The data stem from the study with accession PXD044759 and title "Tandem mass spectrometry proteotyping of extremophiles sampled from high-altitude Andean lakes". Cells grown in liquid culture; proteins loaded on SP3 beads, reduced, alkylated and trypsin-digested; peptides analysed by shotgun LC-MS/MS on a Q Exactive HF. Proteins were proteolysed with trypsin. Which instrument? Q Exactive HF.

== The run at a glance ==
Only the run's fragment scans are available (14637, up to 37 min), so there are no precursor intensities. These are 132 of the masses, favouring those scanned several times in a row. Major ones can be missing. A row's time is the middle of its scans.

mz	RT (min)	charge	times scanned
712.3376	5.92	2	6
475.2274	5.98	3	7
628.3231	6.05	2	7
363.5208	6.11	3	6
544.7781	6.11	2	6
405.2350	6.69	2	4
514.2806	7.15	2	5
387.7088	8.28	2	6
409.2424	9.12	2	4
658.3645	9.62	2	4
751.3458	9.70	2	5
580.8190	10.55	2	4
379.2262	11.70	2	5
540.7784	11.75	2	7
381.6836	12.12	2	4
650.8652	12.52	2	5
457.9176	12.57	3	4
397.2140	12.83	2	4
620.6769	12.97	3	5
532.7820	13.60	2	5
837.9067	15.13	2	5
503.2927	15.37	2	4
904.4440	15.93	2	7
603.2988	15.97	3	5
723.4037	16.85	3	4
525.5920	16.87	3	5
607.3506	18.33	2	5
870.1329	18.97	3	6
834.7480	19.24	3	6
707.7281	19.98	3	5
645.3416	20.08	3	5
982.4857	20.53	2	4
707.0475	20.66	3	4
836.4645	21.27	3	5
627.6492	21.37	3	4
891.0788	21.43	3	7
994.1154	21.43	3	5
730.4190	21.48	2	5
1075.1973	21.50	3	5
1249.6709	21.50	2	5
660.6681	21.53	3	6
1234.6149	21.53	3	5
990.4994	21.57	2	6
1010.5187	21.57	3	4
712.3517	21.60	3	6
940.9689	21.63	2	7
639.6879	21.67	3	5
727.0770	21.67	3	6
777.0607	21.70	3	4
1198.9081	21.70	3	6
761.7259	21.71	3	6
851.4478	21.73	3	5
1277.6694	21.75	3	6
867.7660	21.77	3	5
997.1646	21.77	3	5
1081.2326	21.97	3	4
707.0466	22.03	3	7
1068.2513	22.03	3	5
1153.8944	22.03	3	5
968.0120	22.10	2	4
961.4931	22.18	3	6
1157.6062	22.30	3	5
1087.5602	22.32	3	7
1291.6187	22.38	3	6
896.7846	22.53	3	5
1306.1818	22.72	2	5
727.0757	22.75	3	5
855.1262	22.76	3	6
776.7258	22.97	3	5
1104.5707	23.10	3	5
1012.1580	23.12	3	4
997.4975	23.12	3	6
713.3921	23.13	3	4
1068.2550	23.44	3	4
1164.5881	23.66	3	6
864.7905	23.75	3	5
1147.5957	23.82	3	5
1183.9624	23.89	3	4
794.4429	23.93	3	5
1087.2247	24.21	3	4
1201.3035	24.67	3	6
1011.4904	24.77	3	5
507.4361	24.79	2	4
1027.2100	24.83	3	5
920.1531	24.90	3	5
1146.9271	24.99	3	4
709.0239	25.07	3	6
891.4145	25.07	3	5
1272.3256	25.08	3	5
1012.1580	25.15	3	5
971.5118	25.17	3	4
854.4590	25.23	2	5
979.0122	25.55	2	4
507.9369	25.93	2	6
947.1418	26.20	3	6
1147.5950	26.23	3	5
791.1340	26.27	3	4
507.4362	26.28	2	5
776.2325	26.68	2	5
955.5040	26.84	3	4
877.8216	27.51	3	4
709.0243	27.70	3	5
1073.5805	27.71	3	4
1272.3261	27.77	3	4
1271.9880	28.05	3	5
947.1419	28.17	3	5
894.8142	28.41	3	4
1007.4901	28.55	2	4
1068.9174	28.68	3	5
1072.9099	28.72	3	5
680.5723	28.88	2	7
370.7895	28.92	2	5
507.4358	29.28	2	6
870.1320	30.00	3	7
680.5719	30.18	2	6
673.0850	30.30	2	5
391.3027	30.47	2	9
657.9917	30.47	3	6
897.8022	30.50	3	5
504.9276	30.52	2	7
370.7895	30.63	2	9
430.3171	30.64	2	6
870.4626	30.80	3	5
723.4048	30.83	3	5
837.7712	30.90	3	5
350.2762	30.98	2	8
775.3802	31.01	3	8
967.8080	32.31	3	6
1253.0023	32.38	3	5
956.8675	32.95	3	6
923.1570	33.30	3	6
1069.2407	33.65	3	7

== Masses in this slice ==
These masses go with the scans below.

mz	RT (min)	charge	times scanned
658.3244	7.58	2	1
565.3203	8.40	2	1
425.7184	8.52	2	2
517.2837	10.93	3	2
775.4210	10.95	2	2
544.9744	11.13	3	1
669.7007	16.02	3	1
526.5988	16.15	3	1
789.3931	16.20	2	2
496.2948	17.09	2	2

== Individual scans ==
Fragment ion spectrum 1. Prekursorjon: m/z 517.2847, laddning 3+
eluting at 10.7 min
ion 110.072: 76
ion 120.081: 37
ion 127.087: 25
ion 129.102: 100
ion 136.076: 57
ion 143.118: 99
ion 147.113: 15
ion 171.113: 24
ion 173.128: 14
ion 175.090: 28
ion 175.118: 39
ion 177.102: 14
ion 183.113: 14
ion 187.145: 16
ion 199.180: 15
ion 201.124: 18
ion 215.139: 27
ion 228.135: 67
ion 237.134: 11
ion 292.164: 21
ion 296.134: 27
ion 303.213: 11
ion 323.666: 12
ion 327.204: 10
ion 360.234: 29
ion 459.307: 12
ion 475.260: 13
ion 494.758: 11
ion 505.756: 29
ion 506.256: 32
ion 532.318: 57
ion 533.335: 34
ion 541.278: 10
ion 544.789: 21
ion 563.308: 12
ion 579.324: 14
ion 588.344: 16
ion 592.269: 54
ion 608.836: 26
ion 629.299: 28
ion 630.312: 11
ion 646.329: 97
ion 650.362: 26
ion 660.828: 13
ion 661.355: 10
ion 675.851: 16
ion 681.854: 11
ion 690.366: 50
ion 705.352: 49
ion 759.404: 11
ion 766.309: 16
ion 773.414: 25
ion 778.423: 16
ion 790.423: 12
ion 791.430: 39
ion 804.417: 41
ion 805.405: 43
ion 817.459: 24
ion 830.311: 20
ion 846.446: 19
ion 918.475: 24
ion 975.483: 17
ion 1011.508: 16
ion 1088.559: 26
Interpreted peaks: {"129.10": "y1-H2O", "136.08": "imm(Y)", "143.12": "a2", "147.11": "y1", "171.11": "b2", "323.67": "y6 2+", "360.23": "y3", "475.26": "y4", "544.79": "y10 2+", "608.84": "y11 2+", "629.30": "y6-NH3", "646.33": "y6", "681.85": "y12-NH3 2+", "690.37": "y12 2+", "759.40": "y7", "773.41": "b7-H2O", "791.43": "b7", "846.45": "y8", "975.48": "y9", "1088.56": "y10"}
ID: GIYKLESLNGDRGK
Reliability: secure
Lower-ranked matches: none

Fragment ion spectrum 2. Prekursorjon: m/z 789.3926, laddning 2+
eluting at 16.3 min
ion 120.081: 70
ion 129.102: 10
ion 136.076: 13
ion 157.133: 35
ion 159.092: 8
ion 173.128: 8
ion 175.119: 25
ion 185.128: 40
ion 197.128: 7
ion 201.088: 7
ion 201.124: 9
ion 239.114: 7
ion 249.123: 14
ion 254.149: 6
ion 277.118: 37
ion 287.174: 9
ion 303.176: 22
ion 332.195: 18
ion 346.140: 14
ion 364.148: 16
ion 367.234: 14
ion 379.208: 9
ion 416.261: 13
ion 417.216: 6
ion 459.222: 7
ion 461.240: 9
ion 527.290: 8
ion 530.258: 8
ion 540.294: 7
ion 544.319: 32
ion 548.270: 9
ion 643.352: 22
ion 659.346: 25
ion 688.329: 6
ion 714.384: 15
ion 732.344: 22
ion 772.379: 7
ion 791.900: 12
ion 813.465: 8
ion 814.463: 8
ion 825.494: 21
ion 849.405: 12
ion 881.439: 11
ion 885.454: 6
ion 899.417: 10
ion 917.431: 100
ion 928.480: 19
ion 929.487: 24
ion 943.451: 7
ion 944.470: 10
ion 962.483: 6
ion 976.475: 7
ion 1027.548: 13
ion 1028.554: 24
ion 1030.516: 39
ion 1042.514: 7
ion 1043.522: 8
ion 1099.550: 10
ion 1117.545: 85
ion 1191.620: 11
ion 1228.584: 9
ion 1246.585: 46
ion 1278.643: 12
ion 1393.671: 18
Interpreted peaks: {"120.08": "imm(F)", "157.13": "a2", "173.13": "internal SI-CO", "175.12": "y1", "185.13": "b2", "201.12": "internal SI", "249.12": "internal FE-CO", "277.12": "internal FE", "303.18": "y2", "332.20": "b3", "346.14": "internal FES-H2O", "364.15": "internal FES", "416.26": "y3", "459.22": "y7 2+", "461.24": "b4", "527.29": "y4-NH3", "530.26": "b5-H2O", "544.32": "y4", "548.27": "b5", "643.35": "b6-H2O", "659.35": "y5", "688.33": "y11-H2O 2+", "772.38": "b7-H2O", "899.42": "y7-H2O", "917.43": "y7", "1030.52": "y8", "1117.55": "y9", "1228.58": "y10-H2O", "1246.59": "y10", "1393.67": "y11"}
ID: ALFESIEEDQIQR
Reliability: secure
Lower-ranked matches: none

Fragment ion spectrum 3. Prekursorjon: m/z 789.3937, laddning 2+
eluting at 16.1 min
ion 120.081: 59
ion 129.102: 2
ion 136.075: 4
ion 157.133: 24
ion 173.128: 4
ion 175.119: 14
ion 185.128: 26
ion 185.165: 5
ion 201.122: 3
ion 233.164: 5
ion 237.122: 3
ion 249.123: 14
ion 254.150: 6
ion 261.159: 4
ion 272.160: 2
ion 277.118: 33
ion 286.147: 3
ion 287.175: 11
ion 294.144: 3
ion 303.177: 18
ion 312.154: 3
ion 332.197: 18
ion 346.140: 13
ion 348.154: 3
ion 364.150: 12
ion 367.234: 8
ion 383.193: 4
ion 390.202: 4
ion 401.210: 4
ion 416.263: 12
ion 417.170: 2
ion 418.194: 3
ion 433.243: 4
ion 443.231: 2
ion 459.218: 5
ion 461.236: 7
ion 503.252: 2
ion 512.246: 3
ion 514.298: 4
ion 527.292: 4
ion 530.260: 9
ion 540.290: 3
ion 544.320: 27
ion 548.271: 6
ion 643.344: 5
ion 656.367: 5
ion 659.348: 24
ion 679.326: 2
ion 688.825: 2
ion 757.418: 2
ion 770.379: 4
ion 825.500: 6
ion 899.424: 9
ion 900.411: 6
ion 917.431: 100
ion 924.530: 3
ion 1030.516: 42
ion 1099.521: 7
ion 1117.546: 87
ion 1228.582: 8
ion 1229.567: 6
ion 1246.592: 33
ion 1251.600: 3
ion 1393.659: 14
The same precursor as scan 2 and at about the same time. Shared peaks include that scan's y4, y5, y7, y7 2+, y8, y9, y10 and y11.
Interpreted peaks: {"120.08": "imm(F)", "157.13": "a2", "173.13": "internal SI-CO", "175.12": "y1", "185.13": "b2", "201.12": "internal SI", "233.16": "internal LF-CO", "249.12": "internal FE-CO", "261.16": "internal LF", "277.12": "internal FE", "286.15": "y2-NH3", "303.18": "y2", "332.20": "b3", "346.14": "internal FES-H2O", "364.15": "internal FES", "390.20": "internal LFE", "416.26": "y3", "433.24": "a4", "443.23": "b4-H2O", "459.22": "y7 2+", "461.24": "b4", "527.29": "y4-NH3", "530.26": "b5-H2O", "544.32": "y4", "548.27": "b5", "643.34": "b6-H2O", "659.35": "y5", "688.83": "y11-NH3 2+", "770.38": "y6-H2O", "899.42": "y7-H2O", "900.41": "y7-NH3", "917.43": "y7", "1030.52": "y8", "1117.55": "y9", "1228.58": "y10-H2O", "1229.57": "y10-NH3", "1246.59": "y10", "1393.66": "y11"}
ID: ALFESIEEDQIQR
Reliability: secure
Lower-ranked matches: none

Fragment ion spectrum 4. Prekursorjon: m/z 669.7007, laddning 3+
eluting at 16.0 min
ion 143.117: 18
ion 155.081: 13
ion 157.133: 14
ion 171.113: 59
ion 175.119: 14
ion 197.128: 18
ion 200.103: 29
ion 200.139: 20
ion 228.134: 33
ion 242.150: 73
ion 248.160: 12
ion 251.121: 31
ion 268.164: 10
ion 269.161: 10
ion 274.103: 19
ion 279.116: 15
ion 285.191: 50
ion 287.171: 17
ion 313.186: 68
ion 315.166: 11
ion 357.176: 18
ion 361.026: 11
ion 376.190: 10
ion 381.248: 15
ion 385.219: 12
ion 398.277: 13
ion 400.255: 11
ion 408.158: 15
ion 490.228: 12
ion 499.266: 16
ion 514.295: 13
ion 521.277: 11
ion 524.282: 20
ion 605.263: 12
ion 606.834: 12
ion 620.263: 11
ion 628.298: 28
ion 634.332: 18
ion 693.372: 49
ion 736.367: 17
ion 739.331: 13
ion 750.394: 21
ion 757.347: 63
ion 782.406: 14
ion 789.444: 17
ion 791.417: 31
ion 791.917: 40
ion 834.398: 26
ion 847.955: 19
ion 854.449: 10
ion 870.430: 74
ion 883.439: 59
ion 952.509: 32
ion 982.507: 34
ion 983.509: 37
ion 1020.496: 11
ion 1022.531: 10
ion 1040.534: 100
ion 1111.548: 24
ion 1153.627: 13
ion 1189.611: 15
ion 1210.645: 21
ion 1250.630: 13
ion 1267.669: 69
Interpreted peaks: {"143.12": "a2", "171.11": "b2", "200.10": "internal GAA", "228.13": "internal GIG", "242.15": "b3", "248.16": "y2", "285.19": "a4", "313.19": "b4", "315.17": "internal IGSG", "385.22": "y3", "499.27": "y4", "628.30": "y5", "634.33": "y12 2+", "739.33": "y6-H2O", "757.35": "y6", "782.41": "y16-H2O 2+", "791.42": "y16 2+", "791.92": "y16 2+ isotope", "847.96": "y17 2+", "870.43": "y7", "983.51": "y8", "1022.53": "y9-H2O", "1040.53": "y9", "1153.63": "y10", "1210.65": "y11", "1250.63": "y12-NH3", "1267.67": "y12"}
ID: IGAAIGSGIGGLGLIEENHTK
Reliability: secure
Lower-ranked matches: none

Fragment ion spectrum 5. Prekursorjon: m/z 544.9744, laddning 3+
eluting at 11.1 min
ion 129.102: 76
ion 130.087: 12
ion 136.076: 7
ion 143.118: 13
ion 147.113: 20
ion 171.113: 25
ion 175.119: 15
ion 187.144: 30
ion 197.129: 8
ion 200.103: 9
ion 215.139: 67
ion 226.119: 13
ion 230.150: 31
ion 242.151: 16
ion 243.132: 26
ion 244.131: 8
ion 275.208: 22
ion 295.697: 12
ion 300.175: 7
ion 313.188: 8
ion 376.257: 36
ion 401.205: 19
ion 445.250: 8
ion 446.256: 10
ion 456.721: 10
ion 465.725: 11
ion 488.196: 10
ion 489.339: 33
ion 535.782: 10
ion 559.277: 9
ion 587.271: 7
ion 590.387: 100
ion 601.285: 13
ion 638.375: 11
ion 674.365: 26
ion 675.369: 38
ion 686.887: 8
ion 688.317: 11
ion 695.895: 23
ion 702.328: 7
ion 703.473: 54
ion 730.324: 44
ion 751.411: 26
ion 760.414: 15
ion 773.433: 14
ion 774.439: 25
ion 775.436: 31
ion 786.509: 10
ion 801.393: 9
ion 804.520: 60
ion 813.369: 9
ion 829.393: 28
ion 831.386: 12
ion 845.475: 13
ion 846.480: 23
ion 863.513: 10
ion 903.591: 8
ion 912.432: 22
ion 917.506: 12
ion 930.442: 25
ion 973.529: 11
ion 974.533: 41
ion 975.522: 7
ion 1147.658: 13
Interpreted peaks: {"129.10": "y1-H2O", "130.09": "y1-NH3", "147.11": "y1", "215.14": "a2", "230.15": "internal TK", "243.13": "b2", "244.13": "internal DK", "275.21": "y2", "295.70": "y5 2+", "376.26": "y3", "456.72": "b8-H2O 2+", "465.73": "b8 2+", "488.20": "internal EDKD", "489.34": "y4", "590.39": "y5", "601.29": "b5", "638.38": "y11 2+", "686.89": "y12-H2O 2+", "695.90": "y12 2+", "702.33": "a6", "703.47": "y6", "730.32": "b6", "751.41": "y13-H2O 2+", "760.41": "y13 2+", "786.51": "y7-H2O", "804.52": "y7", "829.39": "b7", "903.59": "y8", "912.43": "b8-H2O", "930.44": "b8", "1147.66": "y10"}
ID: LEDKDEVTLTLTKK
Reliability: secure
Lower-ranked matches: none

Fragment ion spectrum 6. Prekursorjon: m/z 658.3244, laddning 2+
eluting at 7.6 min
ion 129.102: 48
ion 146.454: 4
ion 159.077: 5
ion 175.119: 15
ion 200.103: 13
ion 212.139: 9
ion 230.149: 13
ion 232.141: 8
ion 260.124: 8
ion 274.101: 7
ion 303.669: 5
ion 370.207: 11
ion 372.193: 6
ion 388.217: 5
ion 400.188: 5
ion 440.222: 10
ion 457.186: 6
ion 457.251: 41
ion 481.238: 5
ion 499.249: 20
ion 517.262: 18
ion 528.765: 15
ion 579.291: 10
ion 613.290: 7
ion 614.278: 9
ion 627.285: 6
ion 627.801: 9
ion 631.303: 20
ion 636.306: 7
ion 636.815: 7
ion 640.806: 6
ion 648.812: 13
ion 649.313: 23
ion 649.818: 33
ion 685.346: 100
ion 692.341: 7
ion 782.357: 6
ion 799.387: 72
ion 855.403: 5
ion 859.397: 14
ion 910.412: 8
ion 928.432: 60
Interpreted peaks: {"159.08": "b2", "175.12": "y1", "212.14": "internal TK-H2O", "230.15": "internal TK", "232.14": "y2", "260.12": "b3", "370.21": "b4-H2O", "388.22": "b4", "440.22": "y4-NH3", "457.25": "y4", "499.25": "b5-H2O", "517.26": "b5", "528.77": "y9 2+", "579.29": "y10 2+", "613.29": "b6-H2O", "614.28": "b6-NH3", "631.30": "b6", "649.31": "prec-H2O 2+", "649.82": "prec-NH3 2+", "685.35": "y6", "782.36": "y7-NH3", "799.39": "y7", "859.40": "b8", "910.41": "y8-H2O", "928.43": "y8"}
ID: TGTKENPMPQGR
Reliability: secure
Lower-ranked matches: none

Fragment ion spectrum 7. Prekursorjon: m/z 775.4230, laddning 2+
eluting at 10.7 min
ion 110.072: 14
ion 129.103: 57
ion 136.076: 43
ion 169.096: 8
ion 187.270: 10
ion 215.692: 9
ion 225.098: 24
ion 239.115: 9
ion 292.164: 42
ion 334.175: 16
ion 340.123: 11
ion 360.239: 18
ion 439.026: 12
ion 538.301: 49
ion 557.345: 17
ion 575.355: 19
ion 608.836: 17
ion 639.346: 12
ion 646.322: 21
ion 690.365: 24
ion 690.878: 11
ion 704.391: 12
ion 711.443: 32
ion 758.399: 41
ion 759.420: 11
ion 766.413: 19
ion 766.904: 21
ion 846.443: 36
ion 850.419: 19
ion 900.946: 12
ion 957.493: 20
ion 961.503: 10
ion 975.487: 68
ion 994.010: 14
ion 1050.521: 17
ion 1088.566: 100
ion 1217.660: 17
Same neutral mass as scan 1, at another charge and at about the same time. Recurring here: that scan's y3, y6, y7, y8, y9, y10, y11 2+ and y12 2+.
Interpreted peaks: {"129.10": "y1-H2O", "136.08": "imm(Y)", "292.16": "internal YK", "334.18": "b3", "360.24": "y3", "538.30": "b10 2+", "557.35": "b5-H2O", "575.36": "b5", "608.84": "y11 2+", "646.32": "y6", "690.37": "y12 2+", "704.39": "b6", "759.42": "y7", "766.41": "prec-H2O 2+", "766.90": "prec-NH3 2+", "846.44": "y8", "975.49": "y9", "1088.57": "y10"}
ID: GIYKLESLNGDRGK
Reliability: secure
Lower-ranked matches: none

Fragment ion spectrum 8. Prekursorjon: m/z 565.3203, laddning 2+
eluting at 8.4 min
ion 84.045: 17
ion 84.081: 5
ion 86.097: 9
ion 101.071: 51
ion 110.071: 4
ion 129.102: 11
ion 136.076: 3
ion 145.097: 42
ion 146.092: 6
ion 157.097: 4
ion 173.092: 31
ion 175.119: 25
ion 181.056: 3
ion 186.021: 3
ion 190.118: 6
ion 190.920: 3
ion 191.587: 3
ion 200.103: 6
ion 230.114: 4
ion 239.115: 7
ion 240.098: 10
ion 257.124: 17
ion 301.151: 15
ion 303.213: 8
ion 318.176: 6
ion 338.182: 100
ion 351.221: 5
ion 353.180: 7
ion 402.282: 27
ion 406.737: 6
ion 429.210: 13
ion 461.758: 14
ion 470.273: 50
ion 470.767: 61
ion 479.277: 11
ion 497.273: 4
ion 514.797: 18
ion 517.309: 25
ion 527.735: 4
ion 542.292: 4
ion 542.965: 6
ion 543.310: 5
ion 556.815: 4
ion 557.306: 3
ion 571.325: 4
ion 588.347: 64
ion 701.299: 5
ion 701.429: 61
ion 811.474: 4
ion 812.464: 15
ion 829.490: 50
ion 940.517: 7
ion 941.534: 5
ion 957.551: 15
Interpreted peaks: {"84.05": "imm(Q-NH3)", "84.08": "imm(K-NH3)", "86.10": "imm(L/I)", "101.07": "imm(Q)", "129.10": "y1-H2O", "145.10": "a2", "173.09": "b2", "200.10": "internal AQ", "257.12": "internal QQ", "301.15": "b3", "303.21": "y2", "351.22": "y6 2+", "402.28": "y3", "406.74": "y7-NH3 2+", "429.21": "b4", "470.27": "y8-H2O 2+", "470.77": "y8-NH3 2+", "479.28": "y8 2+", "514.80": "y9 2+", "517.31": "y4", "542.29": "b5", "571.33": "y5-NH3", "588.35": "y5", "701.43": "y6", "811.47": "y7-H2O", "812.46": "y7-NH3", "829.49": "y7", "940.52": "y8-NH3", "957.55": "y8"}
ID: TAQQLADVRK
Reliability: secure
Lower-ranked matches: none

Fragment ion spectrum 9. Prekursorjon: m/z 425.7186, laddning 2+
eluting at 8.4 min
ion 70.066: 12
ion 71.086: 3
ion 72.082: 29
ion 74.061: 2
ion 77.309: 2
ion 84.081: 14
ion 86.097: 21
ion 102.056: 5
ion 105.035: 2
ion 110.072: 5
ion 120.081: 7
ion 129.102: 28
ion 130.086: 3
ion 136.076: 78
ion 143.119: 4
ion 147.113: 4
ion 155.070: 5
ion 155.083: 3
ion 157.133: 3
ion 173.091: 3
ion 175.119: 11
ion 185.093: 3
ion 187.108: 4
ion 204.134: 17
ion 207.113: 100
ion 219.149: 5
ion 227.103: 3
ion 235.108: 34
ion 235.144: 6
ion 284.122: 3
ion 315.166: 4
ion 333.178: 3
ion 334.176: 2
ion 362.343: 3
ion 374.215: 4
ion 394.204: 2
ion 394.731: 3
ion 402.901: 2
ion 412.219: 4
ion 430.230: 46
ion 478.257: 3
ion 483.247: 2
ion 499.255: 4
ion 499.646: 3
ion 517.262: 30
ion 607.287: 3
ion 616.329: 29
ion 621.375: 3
Interpreted peaks: {"70.07": "imm(P)", "72.08": "imm(V)", "84.08": "imm(K-NH3)", "102.06": "imm(E)", "129.10": "y1-H2O", "130.09": "y1-NH3", "136.08": "imm(Y)", "147.11": "y1", "185.09": "internal SP", "187.11": "y2-NH3", "204.13": "y2", "207.11": "a2", "227.10": "internal PE", "235.11": "b2", "284.12": "internal PEG", "315.17": "y3-H2O", "333.18": "y3", "334.18": "b3", "412.22": "y4-H2O", "430.23": "y4", "499.26": "y5-H2O", "517.26": "y5", "616.33": "y6"}
ID: AYVSPEGK
Reliability: secure
Lower-ranked matches: none

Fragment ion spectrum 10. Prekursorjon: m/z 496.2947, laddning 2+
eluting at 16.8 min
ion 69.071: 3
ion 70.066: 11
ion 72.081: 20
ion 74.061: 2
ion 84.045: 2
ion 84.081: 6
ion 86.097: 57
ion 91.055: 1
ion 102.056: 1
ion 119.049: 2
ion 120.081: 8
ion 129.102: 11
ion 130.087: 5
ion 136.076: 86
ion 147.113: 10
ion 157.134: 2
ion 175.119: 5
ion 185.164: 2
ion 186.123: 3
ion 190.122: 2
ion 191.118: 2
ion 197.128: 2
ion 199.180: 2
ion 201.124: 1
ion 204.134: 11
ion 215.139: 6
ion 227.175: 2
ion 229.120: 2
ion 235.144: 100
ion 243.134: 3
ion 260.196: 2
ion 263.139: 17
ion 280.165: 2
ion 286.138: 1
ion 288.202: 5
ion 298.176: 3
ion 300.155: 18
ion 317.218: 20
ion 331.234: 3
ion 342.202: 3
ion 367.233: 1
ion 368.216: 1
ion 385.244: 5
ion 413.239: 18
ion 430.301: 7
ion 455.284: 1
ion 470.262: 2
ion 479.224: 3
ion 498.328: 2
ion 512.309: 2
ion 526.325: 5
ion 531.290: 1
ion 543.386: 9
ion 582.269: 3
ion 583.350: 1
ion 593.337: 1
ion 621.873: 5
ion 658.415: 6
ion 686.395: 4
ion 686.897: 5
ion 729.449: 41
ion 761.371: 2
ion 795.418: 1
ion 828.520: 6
Interpreted peaks: {"72.08": "imm(V)", "84.08": "imm(K-NH3)", "86.10": "imm(L/I)", "129.10": "y1-H2O", "130.09": "y1-NH3", "136.08": "imm(Y)", "147.11": "y1", "186.12": "y2-H2O", "199.18": "internal LL-CO", "201.12": "internal DL-CO", "204.13": "y2", "227.18": "internal LL", "229.12": "internal DL", "235.14": "a2", "263.14": "b2", "286.14": "internal VAD", "300.16": "internal ADL", "317.22": "y3", "342.20": "internal DLL", "413.24": "internal ADLL", "430.30": "y4", "455.28": "internal DLLL", "543.39": "y5", "658.42": "y6", "729.45": "y7", "828.52": "y8"}
ID: YVADLLLGK
Reliability: secure
Lower-ranked matches: none

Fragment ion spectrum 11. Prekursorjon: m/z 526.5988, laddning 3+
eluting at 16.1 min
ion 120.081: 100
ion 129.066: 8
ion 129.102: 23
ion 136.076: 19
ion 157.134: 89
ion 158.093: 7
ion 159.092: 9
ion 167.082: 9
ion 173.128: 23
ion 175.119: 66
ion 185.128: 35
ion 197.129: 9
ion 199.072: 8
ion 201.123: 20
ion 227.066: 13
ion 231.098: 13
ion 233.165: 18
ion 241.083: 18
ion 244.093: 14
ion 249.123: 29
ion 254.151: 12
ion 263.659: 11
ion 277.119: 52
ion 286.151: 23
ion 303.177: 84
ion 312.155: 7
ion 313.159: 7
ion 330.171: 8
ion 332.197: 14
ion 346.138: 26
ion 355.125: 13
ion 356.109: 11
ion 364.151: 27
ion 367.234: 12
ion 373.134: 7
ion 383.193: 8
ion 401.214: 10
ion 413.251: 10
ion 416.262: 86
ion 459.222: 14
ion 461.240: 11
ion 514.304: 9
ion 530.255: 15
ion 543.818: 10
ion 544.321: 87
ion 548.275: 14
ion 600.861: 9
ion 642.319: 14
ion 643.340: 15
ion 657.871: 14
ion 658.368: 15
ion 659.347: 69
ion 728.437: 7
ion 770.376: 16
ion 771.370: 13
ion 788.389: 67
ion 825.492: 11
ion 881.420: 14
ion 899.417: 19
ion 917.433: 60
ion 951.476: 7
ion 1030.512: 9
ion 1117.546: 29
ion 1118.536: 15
Same neutral mass as scan 3, in a different charge state and at about the same time. The peaks in common include that scan's y2, y3, y4, y5, y7, y7 2+, y8 and y9.
Interpreted peaks: {"120.08": "imm(F)", "157.13": "a2", "158.09": "y1-NH3", "173.13": "internal SI-CO", "175.12": "y1", "185.13": "b2", "201.12": "internal SI", "244.09": "internal DQ", "249.12": "internal FE-CO", "277.12": "internal FE", "286.15": "y2-NH3", "303.18": "y2", "332.20": "b3", "346.14": "internal FES-H2O", "355.13": "internal EDQ-H2O", "364.15": "internal FES", "373.13": "internal EDQ", "416.26": "y3", "459.22": "y7 2+", "461.24": "b4", "544.32": "y4", "548.28": "b5", "642.32": "y5-NH3", "643.34": "b6-H2O", "659.35": "y5", "770.38": "y6-H2O", "771.37": "y6-NH3", "788.39": "y6", "899.42": "y7-H2O", "917.43": "y7", "1030.51": "y8", "1117.55": "y9"}
ID: ALFESIEEDQIQR
Reliability: secure
Lower-ranked matches: none

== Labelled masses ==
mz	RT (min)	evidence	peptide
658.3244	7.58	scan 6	TGTKENPMPQGR
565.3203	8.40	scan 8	TAQQLADVRK
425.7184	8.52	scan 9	AYVSPEGK
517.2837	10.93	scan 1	GIYKLESLNGDRGK
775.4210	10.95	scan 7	GIYKLESLNGDRGK
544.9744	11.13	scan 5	LEDKDEVTLTLTKK
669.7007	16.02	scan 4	IGAAIGSGIGGLGLIEENHTK
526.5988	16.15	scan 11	ALFESIEEDQIQR
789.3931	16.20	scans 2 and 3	ALFESIEEDQIQR
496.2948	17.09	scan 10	YVADLLLGK